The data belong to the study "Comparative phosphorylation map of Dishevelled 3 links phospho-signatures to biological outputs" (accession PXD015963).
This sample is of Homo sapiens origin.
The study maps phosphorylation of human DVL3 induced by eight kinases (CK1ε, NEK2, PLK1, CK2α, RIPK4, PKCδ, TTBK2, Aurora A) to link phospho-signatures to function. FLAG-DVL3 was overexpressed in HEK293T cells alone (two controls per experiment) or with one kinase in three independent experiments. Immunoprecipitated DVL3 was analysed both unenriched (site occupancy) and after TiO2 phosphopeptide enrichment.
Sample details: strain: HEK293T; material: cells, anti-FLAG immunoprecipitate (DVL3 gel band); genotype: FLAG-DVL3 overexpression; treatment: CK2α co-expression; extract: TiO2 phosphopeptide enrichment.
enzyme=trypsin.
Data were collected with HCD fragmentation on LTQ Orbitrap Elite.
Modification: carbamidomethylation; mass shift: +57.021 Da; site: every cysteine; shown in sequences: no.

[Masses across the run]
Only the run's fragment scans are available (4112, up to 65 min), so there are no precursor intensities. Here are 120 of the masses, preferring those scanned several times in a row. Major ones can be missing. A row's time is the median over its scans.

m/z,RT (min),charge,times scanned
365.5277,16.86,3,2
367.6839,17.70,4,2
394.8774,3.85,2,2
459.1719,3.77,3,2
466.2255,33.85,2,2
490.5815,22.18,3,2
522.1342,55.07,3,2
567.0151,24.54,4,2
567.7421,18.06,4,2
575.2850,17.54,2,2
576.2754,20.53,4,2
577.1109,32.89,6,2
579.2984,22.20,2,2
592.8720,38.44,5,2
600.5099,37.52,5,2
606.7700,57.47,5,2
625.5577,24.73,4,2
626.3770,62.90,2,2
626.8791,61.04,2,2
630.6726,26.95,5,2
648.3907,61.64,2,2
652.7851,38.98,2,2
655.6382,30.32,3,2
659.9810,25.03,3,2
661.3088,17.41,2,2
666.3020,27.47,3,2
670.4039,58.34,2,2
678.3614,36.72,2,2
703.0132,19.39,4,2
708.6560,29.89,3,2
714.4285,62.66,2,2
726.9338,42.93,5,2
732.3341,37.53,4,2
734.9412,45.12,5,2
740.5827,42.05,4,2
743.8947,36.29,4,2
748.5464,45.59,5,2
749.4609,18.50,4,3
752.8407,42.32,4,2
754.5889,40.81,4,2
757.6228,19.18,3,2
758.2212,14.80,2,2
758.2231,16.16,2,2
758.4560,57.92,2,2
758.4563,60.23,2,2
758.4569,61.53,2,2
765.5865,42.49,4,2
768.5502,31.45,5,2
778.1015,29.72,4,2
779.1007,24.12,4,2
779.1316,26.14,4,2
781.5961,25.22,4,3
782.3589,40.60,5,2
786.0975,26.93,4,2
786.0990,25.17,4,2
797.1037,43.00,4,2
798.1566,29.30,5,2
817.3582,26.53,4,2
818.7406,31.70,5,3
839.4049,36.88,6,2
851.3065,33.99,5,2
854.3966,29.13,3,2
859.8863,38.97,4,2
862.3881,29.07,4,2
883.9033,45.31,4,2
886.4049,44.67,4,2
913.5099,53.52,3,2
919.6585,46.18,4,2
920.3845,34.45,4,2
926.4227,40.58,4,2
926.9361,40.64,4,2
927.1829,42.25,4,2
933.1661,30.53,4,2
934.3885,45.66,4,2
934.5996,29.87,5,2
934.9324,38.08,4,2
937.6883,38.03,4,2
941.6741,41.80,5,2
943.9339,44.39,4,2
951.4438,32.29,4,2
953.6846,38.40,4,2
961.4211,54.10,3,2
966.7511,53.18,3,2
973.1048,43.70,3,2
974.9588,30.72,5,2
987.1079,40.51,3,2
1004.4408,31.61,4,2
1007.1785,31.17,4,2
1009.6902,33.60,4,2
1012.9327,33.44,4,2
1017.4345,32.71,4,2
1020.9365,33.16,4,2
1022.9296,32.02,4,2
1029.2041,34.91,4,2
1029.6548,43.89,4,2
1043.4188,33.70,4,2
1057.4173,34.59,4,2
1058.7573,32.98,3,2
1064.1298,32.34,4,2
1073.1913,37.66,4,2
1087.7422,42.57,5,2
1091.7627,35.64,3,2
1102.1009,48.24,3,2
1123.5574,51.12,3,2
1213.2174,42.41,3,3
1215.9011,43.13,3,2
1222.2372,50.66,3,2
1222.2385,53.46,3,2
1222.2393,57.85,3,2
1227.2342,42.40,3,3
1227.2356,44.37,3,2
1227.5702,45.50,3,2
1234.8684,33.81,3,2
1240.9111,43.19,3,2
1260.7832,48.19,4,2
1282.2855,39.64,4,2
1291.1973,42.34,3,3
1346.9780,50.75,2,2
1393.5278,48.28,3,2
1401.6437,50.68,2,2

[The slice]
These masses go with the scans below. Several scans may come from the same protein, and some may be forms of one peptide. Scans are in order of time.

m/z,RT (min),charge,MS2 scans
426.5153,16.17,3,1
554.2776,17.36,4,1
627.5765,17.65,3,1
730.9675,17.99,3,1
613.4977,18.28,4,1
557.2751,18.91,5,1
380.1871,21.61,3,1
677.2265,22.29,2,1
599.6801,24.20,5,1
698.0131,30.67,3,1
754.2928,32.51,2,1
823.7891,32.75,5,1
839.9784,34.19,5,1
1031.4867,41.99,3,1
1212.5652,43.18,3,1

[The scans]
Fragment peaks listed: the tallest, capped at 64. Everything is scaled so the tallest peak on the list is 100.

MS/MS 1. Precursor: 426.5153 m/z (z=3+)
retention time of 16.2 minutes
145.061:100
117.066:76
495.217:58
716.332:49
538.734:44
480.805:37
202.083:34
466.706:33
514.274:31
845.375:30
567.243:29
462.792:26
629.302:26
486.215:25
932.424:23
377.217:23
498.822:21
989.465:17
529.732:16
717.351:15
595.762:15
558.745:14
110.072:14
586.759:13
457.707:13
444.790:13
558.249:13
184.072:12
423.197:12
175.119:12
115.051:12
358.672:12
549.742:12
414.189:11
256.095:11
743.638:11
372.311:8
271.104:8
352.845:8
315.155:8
Rank 1: SGGSGSESDHTTR
Certainty: near certain, 99%
Explained peaks: b(2) at 145.061 | a(2) at 117.066 | y(9)^2 at 495.217 | y(6) at 716.332 | y(10)^2 at 538.734 | b(3) at 202.083 | y(8)^2 at 466.706 | y(4) at 514.274 | y(7) at 845.375 | y(11)^2 at 567.243 | y(5) at 629.302 | y(9)-H2O^2 at 486.215 | y(8) at 932.424 | y(3) at 377.217 | y(10)-H2O^2 at 529.732 | y(12)^2 at 595.762 | H immonium at 110.072 | y(12)-H2O^2 at 586.759 | y(8)-H2O^2 at 457.707 | y(11)-H2O^2 at 558.249 | b(3)-H2O at 184.072 | y(7)^2 at 423.197 | y(1) at 175.119 | int. GG at 115.051 | y(6)^2 at 358.672 | y(7)-H2O^2 at 414.189 | b(4)-H2O at 271.104 | y(5)^2 at 315.155

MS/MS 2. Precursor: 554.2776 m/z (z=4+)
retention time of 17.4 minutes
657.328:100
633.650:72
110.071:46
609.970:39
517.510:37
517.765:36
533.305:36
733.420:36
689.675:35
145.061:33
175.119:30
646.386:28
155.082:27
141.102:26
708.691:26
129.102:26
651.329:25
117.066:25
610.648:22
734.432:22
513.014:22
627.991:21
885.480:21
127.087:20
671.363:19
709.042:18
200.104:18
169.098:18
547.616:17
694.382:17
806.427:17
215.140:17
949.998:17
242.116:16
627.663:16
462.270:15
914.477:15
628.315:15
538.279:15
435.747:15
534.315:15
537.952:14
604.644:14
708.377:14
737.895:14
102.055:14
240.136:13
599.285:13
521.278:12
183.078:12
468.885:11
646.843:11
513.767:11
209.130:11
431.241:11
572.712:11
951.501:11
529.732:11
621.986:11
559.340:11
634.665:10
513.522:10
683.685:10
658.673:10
Rank 1: SGPAASEHSHRSHHSLASSLR as its M+3 isotope
Certainty: near certain, 99%
Explained peaks: y(18)^3 at 657.328 | y(17)^3 at 633.650 | H immonium at 110.071 | y(16)^3 at 609.970 | y(19)^4 at 517.510 | y(19)^4 M+1 at 517.765 | y(5) at 533.305 | y(7) at 733.420 | y(19)^3 at 689.675 | b(2) at 145.061 | y(1) at 175.119 | y(6) at 646.386 | int. GP at 155.082 | int. PA-CO at 141.102 | y(20)^3 at 708.691 | a(2) at 117.066 | int. GP-CO at 127.087 | int. PA at 169.098 | y(12)^2 at 694.382 | y(14)^2 at 806.427 | b(3) at 242.116 | y(4) at 462.270 | y(8)^2 at 435.747 | y(14)^3 at 537.952 | y(13)^2 at 737.895 | E immonium at 102.055 | int. PAA at 240.136

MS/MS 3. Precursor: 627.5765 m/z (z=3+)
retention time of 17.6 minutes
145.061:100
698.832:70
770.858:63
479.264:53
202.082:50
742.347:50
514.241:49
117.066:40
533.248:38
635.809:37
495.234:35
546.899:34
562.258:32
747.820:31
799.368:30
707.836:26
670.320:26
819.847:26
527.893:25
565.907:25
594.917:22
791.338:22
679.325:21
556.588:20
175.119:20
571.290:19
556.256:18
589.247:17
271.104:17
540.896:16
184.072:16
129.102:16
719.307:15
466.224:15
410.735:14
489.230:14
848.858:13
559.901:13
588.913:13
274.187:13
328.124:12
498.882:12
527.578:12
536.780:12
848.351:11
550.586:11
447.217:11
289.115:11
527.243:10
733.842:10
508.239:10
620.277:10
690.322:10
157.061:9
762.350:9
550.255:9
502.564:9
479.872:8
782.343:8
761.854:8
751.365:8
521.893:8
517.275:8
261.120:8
Compared with scan 1, the neutral mass is about 603.18 Da heavier. Shared peaks include that scan's b(2), b(3) and y(1).
Rank 1: SGGSGS(ph)ES(ph)DHTTRSSLR
Certainty: likely, 75%
Also possible: SGGS(ph)GSES(ph)DHTTRSSLR - long shot, 20%
The site of the modification is ambiguous.
Explained peaks (first sequence): b(2) at 145.061 | y(8)^2 at 479.264 | b(3) at 202.082 | a(2) at 117.066 | y(11)-H3PO4^2 at 635.809 | y(13)-H3PO4^2 at 747.820 | y(15)-H3PO4^2 at 819.847 | parent-H3PO4^3 at 594.917 | y(14)-H3PO4^2 at 791.338 | y(1) at 175.119 | y(10)-H3PO4^2 at 571.290 | b(4)-H2O at 271.104 | b(3)-H2O at 184.072 | y(12)-H3PO4^2 at 719.307 | y(7)^2 at 410.735 | y(16)-H3PO4^2 M+1 at 848.858 | b(5)-H2O at 328.124 | y(9)^2 at 536.780 | y(16)-H3PO4^2 at 848.351 | b(4) at 289.115 | y(10)^2 at 620.277 | a(4) at 261.120

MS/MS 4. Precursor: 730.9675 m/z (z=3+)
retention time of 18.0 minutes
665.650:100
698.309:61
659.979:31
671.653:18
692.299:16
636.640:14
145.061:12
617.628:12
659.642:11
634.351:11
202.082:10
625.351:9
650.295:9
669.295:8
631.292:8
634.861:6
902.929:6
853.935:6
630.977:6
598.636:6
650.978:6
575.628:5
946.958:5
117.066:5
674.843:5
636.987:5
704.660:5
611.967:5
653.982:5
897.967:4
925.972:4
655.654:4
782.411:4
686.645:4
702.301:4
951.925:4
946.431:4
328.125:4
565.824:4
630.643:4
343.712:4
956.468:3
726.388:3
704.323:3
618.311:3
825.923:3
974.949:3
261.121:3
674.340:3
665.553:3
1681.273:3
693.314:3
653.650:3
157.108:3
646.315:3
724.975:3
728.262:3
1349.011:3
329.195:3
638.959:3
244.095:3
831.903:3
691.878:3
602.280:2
Rank 1: SGGS(ph)GSES(ph)DHTTRSSLRGPR
Certainty: toss-up, 50%
Also possible: SGGSGS(ph)ES(ph)DHTTRSSLRGPR - long shot, 20%; SGGS(ph)GS(ph)ESDHTTRSSLRGPR - long shot, 5%; anything else - long shot, 25%
The site of the modification is ambiguous.
Explained peaks (first sequence): parent-H3PO4^3 at 698.309 | b(2) at 145.061 | y(11)^2 at 634.351 | b(3) at 202.082 | y(11)-H2O^2 at 625.351 | a(2) at 117.066 | y(17)-H3PO4^2 at 946.431 | b(5)-H3PO4 at 328.125 | y(10)^2 at 565.824 | y(13)-H3PO4^2 at 726.388 | y(18)-H3PO4^2 at 974.949 | y(1)-H2O at 157.108 | parent-H2O^3 at 724.975 | y(3) at 329.195 | y(12)^2 at 691.878

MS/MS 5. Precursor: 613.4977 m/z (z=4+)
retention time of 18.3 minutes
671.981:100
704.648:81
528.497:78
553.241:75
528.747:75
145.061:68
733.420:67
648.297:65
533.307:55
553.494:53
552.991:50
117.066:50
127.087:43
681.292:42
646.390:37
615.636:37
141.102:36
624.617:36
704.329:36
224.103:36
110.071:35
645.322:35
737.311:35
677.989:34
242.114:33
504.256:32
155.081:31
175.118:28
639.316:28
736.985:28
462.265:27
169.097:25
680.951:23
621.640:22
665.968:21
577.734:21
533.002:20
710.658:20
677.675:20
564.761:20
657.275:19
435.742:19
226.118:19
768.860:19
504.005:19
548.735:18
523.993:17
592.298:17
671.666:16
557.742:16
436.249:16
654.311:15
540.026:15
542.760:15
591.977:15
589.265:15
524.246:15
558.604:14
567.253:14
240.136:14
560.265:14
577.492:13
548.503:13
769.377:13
Rank 1: SGPAAS(ph)EHS(ph)HRS(ph)HHSLASSLR
Certainty: likely, 80%
Also possible: anything else - long shot, 20%
Explained peaks: b(2) at 145.061 | y(7) at 733.420 | y(5) at 533.307 | a(2) at 117.066 | y(6) at 646.390 | b(3)-H2O at 224.103 | H immonium at 110.071 | b(3) at 242.114 | y(1) at 175.118 | y(4) at 462.265 | y(8)^2 at 435.742 | int. GPA at 226.118 | y(13)-H3PO4^2 at 768.860 | int. PAA at 240.136

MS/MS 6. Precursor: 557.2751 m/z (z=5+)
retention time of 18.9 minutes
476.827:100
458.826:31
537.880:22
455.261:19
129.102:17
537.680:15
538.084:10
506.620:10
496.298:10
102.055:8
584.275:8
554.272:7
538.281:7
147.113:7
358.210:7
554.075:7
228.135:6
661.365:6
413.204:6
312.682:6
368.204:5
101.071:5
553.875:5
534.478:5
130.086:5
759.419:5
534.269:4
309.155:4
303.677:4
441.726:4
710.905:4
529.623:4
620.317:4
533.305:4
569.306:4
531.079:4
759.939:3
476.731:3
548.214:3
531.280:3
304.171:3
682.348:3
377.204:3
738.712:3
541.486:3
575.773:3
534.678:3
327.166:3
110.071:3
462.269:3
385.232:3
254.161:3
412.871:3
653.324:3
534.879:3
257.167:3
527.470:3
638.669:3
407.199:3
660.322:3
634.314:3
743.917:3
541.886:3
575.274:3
Rank 1: RPNKQEESES(ph)PVERPLKENPPNK
Certainty: likely, 80%
Also possible: RPNKQEES(ph)ESPVERPLKENPPNK - long shot, 15%
The site of the modification is ambiguous.
Explained peaks (first sequence): parent-H3PO4^5 M+1 at 537.880 | y(4) at 455.261 | y(1)-H2O at 129.102 | parent-H3PO4^5 at 537.680 | parent-H3PO4^5 M+2 at 538.084 | y(13)^3 at 506.620 | b(4) at 496.298 | E immonium at 102.055 | b(10)-H3PO4^2 at 584.275 | parent-NH3^5 M+2 at 554.272 | parent-H3PO4^5 M+3 at 538.281 | y(1) at 147.113 | y(3) at 358.210 | parent-NH3^5 M+1 at 554.075 | y(4)^2 at 228.135 | y(11)^2 at 661.365 | b(5)^2 at 312.682 | b(3) at 368.204 | Q immonium at 101.071 | parent-NH3^5 at 553.875 | y(1)-NH3 at 130.086 | y(13)^2 at 759.419 | int. NPP at 309.155 | b(5)-H2O^2 at 303.677 | b(7)^2 at 441.726 | y(12)^2 at 710.905 | y(5) at 569.306 | b(8)-NH3^2 at 476.731 | b(5)-NH3^2 at 304.171 | b(6)^2 at 377.204 | b(2) at 254.161 | y(16)^3 at 634.314

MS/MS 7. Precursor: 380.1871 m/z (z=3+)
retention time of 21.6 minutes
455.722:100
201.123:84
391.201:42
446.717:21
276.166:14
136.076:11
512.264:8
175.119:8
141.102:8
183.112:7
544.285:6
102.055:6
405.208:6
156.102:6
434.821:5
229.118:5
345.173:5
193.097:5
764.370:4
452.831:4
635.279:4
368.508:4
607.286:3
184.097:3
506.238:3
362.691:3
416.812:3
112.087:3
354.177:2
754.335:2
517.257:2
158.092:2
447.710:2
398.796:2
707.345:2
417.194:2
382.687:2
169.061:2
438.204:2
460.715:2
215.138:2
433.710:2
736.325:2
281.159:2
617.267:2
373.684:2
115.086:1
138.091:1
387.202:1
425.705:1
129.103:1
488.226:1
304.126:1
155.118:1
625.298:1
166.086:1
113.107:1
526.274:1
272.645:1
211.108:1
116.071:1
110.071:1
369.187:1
Rank 1: DLEGYRETR
Certainty: near certain, 99%
Explained peaks: y(7)^2 at 455.722 | a(2) at 201.123 | y(6)^2 at 391.201 | y(7)-H2O^2 at 446.717 | y(2) at 276.166 | Y immonium at 136.076 | y(8)^2 at 512.264 | y(1) at 175.119 | y(4)-NH3 at 544.285 | E immonium at 102.055 | y(3) at 405.208 | b(2) at 229.118 | y(6)-NH3 at 764.370 | int. EGYR at 506.238 | y(5)^2 at 362.691 | R-NH3 immonium at 112.087 | y(5)-NH3^2 at 354.177 | y(1)-NH3 at 158.092 | y(5)-NH3 at 707.345 | y(6)-NH3^2 at 382.687 | y(4)^2 at 281.159 | y(3)-H2O at 387.202 | y(4)-NH3^2 at 272.645 | b(2)-H2O at 211.108

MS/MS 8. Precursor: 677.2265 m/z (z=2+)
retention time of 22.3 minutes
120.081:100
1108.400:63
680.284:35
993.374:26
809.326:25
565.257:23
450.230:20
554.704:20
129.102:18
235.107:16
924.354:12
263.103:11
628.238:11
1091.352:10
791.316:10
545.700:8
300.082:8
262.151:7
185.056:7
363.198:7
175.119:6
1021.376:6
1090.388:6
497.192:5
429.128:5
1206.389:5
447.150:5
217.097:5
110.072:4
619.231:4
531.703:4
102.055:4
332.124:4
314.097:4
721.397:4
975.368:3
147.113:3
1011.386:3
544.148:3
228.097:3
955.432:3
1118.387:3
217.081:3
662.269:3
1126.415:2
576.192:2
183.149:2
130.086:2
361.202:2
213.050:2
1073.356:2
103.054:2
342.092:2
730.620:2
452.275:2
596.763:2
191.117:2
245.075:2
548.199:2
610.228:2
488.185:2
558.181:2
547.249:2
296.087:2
Rank 1: FDS(ph)DEDDSTSR
Certainty: near certain, 99%
Explained peaks: F immonium at 120.081 | y(10)-H3PO4 at 1108.400 | y(6) at 680.284 | y(9)-H3PO4 at 993.374 | y(7) at 809.326 | y(5) at 565.257 | y(4) at 450.230 | y(10)-H3PO4^2 at 554.704 | a(2) at 235.107 | y(8) at 924.354 | b(2) at 263.103 | parent-H3PO4^2 at 628.238 | y(9) at 1091.352 | y(7)-H2O at 791.316 | y(2) at 262.151 | y(3) at 363.198 | y(1) at 175.119 | y(9)-H3PO4^2 at 497.192 | y(10) at 1206.389 | b(4)-H3PO4 at 447.150 | E immonium at 102.055 | b(3)-H3PO4 at 332.124 | int. DE-CO at 217.081 | y(6)-H2O at 662.269 | b(5)-H3PO4 at 576.192 | int. DE at 245.075 | y(5)-H2O at 547.249

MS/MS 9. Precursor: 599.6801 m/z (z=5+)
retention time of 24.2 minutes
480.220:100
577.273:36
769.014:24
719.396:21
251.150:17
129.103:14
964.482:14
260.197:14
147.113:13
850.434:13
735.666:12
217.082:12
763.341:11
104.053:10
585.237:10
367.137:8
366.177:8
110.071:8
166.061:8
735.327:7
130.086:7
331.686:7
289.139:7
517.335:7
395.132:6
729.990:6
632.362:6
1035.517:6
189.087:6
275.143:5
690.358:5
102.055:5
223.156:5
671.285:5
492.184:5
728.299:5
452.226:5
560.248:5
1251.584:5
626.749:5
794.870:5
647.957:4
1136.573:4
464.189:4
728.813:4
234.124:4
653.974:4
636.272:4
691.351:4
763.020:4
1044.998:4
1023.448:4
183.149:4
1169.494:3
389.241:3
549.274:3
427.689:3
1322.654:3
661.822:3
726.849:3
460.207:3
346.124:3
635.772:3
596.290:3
Rank 1: LHDNPLTDENKEHEADTANMSDKELK
Certainty: near certain, 99%
Explained peaks: b(4) at 480.220 | b(5) at 577.273 | y(20)^3 at 769.014 | y(6) at 719.396 | b(2) at 251.150 | y(1)-H2O at 129.103 | y(8) at 964.482 | y(2) at 260.197 | y(1) at 147.113 | y(7) at 850.434 | y(19)^3 M+1 at 735.666 | int. TD at 217.082 | M immonium at 104.053 | int. HDN at 367.137 | b(3) at 366.177 | H immonium at 110.071 | y(19)^3 at 735.327 | y(1)-NH3 at 130.086 | b(5)^2 at 289.139 | y(4) at 517.335 | y(5) at 632.362 | y(9) at 1035.517 | int. TD-CO at 189.087 | b(6) at 690.358 | E immonium at 102.055 | a(2) at 223.156 | a(4) at 452.226 | b(5)-NH3 at 560.248 | y(11) at 1251.584 | y(14)^2 at 794.870 | y(10) at 1136.573 | int. HDNP at 464.189 | y(17)^3 at 653.974 | y(3) at 389.241 | a(5) at 549.274 | y(12)^2 at 661.822 | int. SDKE at 460.207 | int. TDE at 346.124

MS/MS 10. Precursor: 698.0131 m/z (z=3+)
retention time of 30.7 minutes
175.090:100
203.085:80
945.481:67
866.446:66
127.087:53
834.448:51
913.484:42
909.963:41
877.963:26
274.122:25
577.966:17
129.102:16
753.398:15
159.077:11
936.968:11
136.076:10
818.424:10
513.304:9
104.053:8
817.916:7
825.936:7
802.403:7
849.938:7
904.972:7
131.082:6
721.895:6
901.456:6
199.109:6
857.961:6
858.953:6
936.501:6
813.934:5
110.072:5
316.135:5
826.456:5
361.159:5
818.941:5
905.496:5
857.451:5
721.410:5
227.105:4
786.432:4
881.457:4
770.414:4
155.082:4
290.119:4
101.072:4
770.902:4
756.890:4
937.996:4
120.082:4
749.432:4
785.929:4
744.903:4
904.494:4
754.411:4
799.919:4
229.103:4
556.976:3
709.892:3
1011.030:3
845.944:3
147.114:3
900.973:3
Rank 1: AMASPESGLEVRDRM(ox)WLK
Certainty: very likely, 90%
Explained peaks: a(2) at 175.090 | b(2) at 203.085 | y(16)^2 at 945.481 | y(14)^2 at 866.446 | y(14)-CH4SO^2 at 834.448 | y(16)-CH4SO^2 at 913.484 | y(15)^2 at 909.963 | y(15)-CH4SO^2 at 877.963 | b(3) at 274.122 | y(1)-H2O at 129.102 | y(12)^2 at 753.398 | int. AS at 159.077 | y(16)-NH3^2 at 936.968 | y(13)^2 M+1 at 818.424 | M immonium at 104.053 | y(13)^2 at 817.916 | int. AS-CO at 131.082 | y(15)-NH3^2 at 901.456 | int. PE-CO at 199.109 | b(4) at 361.159 | int. PE at 227.105 | int. MAS at 290.119 | y(1) at 147.114

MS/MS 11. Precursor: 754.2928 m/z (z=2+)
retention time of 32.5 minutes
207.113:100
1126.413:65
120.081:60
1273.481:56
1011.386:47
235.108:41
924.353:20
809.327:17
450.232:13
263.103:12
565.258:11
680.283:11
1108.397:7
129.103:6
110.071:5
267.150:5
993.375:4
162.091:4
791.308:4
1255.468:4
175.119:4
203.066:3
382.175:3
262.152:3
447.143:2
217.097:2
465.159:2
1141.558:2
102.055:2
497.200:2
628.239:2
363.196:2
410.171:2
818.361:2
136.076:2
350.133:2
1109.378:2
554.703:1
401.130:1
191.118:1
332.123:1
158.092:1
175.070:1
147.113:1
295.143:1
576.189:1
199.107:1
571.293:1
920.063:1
Against scan 8, this peptide measures about 154.13 Da heavier. The peaks in common include that scan's y(1), y(2), y(3), y(4), y(5), y(6), y(7) and y(8).
Rank 1: SFFDSDEDDSTSR
Certainty: near certain, 99%
Explained peaks: a(2) at 207.113 | y(10) at 1126.413 | F immonium at 120.081 | y(11) at 1273.481 | y(9) at 1011.386 | b(2) at 235.108 | y(8) at 924.353 | y(7) at 809.327 | y(4) at 450.232 | int. FD at 263.103 | y(5) at 565.258 | y(6) at 680.283 | y(10)-H2O at 1108.397 | int. FF-CO at 267.150 | y(9)-H2O at 993.375 | y(11)-H2O at 1255.468 | y(1) at 175.119 | int. DS at 203.066 | b(3) at 382.175 | y(2) at 262.152 | b(2)-H2O at 217.097 | int. FDSD at 465.159 | E immonium at 102.055 | b(4) at 497.200 | y(11)-H2O^2 at 628.239 | y(3) at 363.196 | int. FFD at 410.171 | int. FDS at 350.133 | y(10)-NH3 at 1109.378 | y(10)-H2O^2 at 554.703 | int. FDS-H2O at 332.123 | y(1)-NH3 at 158.092 | int. DS-CO at 175.070 | int. FF at 295.143

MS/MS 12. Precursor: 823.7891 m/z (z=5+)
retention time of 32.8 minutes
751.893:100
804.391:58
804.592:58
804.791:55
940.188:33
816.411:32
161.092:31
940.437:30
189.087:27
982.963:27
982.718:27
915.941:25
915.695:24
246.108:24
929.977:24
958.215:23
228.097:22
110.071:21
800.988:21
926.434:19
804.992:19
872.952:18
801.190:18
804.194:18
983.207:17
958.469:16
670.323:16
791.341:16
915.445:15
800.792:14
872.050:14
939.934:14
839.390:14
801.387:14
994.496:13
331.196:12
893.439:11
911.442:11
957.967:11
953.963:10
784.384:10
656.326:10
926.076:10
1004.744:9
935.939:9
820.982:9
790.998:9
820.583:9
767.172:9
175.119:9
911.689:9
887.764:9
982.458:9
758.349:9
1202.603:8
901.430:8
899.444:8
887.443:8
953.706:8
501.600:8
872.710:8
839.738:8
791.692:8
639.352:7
Rank 1: TSGIGDSRPPSFHPNVS(ph)SSHENLEPETETESVVSLRR
Certainty: long shot, 30%
Also possible: TSGIGDSRPPSFHPNVSS(ph)SHENLEPETETESVVSLRR - long shot, 25%; TSGIGDSRPPSFHPNVSSS(ph)HENLEPETETESVVSLRR - long shot, 20%; TSGIGDS(ph)RPPSFHPNVSSSHENLEPETETESVVSLRR - long shot, 5%; anything else - long shot, 20%
The site of the modification is ambiguous.
Explained peaks (first sequence): y(13)^2 at 751.893 | parent-H3PO4^5 M+1 at 804.391 | parent-H3PO4^5 M+2 at 804.592 | parent-H3PO4^5 M+3 at 804.791 | y(14)^2 at 816.411 | a(2) at 161.092 | b(2) at 189.087 | b(3) at 246.108 | y(16)^2 at 929.977 | b(3)-H2O at 228.097 | H immonium at 110.071 | y(15)^2 at 872.952 | parent-H3PO4^5 at 804.194 | b(13)^2 at 670.323 | y(17)^2 at 994.496 | b(22)^3 at 790.998 | y(1) at 175.119 | y(13)^3 at 501.600

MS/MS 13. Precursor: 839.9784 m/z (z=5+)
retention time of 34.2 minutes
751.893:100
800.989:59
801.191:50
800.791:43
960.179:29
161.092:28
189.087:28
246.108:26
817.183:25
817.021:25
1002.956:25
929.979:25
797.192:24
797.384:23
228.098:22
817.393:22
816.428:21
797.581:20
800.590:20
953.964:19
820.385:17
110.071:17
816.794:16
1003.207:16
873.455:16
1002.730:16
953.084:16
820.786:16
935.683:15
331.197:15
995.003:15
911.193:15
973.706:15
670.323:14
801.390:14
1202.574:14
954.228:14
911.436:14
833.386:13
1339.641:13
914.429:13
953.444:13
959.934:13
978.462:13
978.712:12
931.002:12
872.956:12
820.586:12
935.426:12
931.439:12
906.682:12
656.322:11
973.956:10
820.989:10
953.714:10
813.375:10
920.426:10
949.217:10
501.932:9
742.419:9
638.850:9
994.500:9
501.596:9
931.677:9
Rank 1: TSGIGDSRPPSFHPNVS(ph)S(ph)SHENLEPETETESVVSLRR as its M+1 isotope
Certainty: long shot, 30%
Also possible: TSGIGDSRPPSFHPNVSS(ph)S(ph)HENLEPETETESVVSLRR as its M+1 isotope - long shot, 25%; TSGIGDSRPPSFHPNVS(ph)SS(ph)HENLEPETETESVVSLRR as its M+1 isotope - long shot, 25%; TSGIGDSRPPSFHPN(deam)VS(ph)S(ph)SHENLEPETETESVVSLRR - long shot, 10%; anything else - long shot, 10%
Explained peaks (first sequence): y(13)^2 at 751.893 | a(2) at 161.092 | b(2) at 189.087 | b(3) at 246.108 | y(16)^2 at 929.979 | b(3)-H2O at 228.098 | H immonium at 110.071 | y(15)^2 M+1 at 873.455 | y(17)^2 M+1 at 995.003 | b(13)^2 at 670.323 | b(12) at 1202.574 | b(13) at 1339.641 | y(15)^2 at 872.956 | y(13)^3 M+1 at 501.932 | y(11)^2 at 638.850 | y(17)^2 at 994.500 | y(13)^3 at 501.596

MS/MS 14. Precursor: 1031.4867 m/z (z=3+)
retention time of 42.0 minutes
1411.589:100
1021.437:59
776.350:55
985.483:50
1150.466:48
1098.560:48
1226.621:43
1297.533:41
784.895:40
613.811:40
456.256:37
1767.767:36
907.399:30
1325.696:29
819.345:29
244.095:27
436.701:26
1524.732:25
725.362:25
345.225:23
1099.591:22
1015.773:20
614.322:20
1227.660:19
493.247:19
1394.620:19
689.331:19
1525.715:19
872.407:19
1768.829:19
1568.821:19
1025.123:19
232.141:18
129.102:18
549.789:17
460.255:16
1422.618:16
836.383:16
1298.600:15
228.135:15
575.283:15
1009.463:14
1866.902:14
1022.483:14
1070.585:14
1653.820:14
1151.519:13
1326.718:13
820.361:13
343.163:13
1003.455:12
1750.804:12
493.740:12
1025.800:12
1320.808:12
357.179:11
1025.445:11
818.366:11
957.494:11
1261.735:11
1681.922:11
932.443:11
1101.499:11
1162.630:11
Rank 1: GRIEPGDM(ox)LLQVNEINFENMSNDDAVR
Certainty: near certain, 98%
Explained peaks: y(12) at 1411.589 | y(9) at 1021.437 | y(7) at 776.350 | b(9) at 985.483 | y(10) at 1150.466 | b(10) at 1098.560 | b(11) at 1226.621 | y(11) at 1297.533 | b(14)^2 at 784.895 | b(11)^2 at 613.811 | b(4) at 456.256 | y(15) at 1767.767 | y(8) at 907.399 | b(12) at 1325.696 | int. NE at 244.095 | b(8)^2 at 436.701 | b(7) at 725.362 | y(3) at 345.225 | b(9)^2 at 493.247 | y(6) at 689.331 | b(8) at 872.407 | b(10)^2 at 549.789 | y(4) at 460.255 | int. QV at 228.135 | y(5) at 575.283 | int. VNE at 343.163 | parent-NH3^3 at 1025.800 | int. NEI at 357.179 | y(14)-H2O^2 at 818.366 | b(11)-CH4SO at 1162.630

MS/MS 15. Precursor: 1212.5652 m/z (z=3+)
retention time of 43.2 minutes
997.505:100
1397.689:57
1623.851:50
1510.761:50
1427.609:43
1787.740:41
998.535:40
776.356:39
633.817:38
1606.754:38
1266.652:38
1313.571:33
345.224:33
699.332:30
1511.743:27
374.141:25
Rank 1: GGAVAADGRIEPGDMLLQVNEINFENM(ox)SNDDAVR as its M+2 isotope
Certainty: long shot, 25%
Also possible: GGAVAADGRIEPGDMLLQVN(deam)EINFENM(ox)SNDDAVR as its M+1 isotope - long shot, 25%; GGAVAADGRIEPGDMLLQ(deam)VNEINFENM(ox)SNDDAVR as its M+1 isotope - long shot, 5%; anything else - toss-up, 45%
A deamidated peptide is hard to tell from a heavier isotope of the unmodified one.
Explained peaks (first sequence): b(11) at 997.505 | b(17) at 1623.851 | b(16) at 1510.761 | y(12) at 1427.609 | y(7) at 776.356 | b(14)^2 at 633.817 | y(11) at 1313.571 | y(3) at 345.224 | b(15)^2 at 699.332

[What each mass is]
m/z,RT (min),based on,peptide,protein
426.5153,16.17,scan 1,SGGSGSESDHTTR,DVL3
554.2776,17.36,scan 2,SGPAASEHSHRSHHSLASSLR as its M+3 isotope,DVL3
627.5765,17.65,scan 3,SGGSGS(ph)ES(ph)DHTTRSSLR (site uncertain),DVL3
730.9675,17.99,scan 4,SGGS(ph)GSES(ph)DHTTRSSLRGPR (only a guess),"DVL3, if the peptide is right"
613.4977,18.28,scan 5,SGPAAS(ph)EHS(ph)HRS(ph)HHSLASSLR (uncertain),"DVL3, if the peptide is right"
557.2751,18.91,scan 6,RPNKQEESES(ph)PVERPLKENPPNK (site uncertain),SRPK1
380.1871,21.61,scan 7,DLEGYRETR,NAA15 (or a close relative)
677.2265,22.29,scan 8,FDS(ph)DEDDSTSR,DVL3
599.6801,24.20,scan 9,LHDNPLTDENKEHEADTANMSDKELK,NAA15
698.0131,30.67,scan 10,AMASPESGLEVRDRM(ox)WLK,DVL3
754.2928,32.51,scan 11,SFFDSDEDDSTSR,DVL3
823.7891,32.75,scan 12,TSGIGDSRPPSFHPNVS(ph)SSHENLEPETETESVVSLRR (site uncertain),DVL2
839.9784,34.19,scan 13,TSGIGDSRPPSFHPNVS(ph)S(ph)SHENLEPETETESVVSLRR as its M+1 isotope (modification uncertain),DVL2
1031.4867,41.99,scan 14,GRIEPGDM(ox)LLQVNEINFENMSNDDAVR,DVL3
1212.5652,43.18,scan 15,GGAVAADGRIEPGDMLLQVNEINFENM(ox)SNDDAVR as its M+2 isotope (only a guess),"DVL3, if the peptide is right"

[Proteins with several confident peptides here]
- Scans 1, 2, 3, 8, 10, 11 and 14: 7 peptides of Segment polarity protein dishevelled homolog DVL-3 (DVL3, Q92997). These scans cover residues 188-200, 291-317, 418-435, 598-614 and 625-645 of its 716 residues. Scans 4, 5 and 15 may belong here too.
- Scans 7 and 9: 2 peptides of N-alpha-acetyltransferase 15, NatA auxiliary subunit (NAA15, Q9BXJ9). These scans cover residues 129-137 and 568-593 of its 866 residues. 1 of the peptides could also come from a close relative.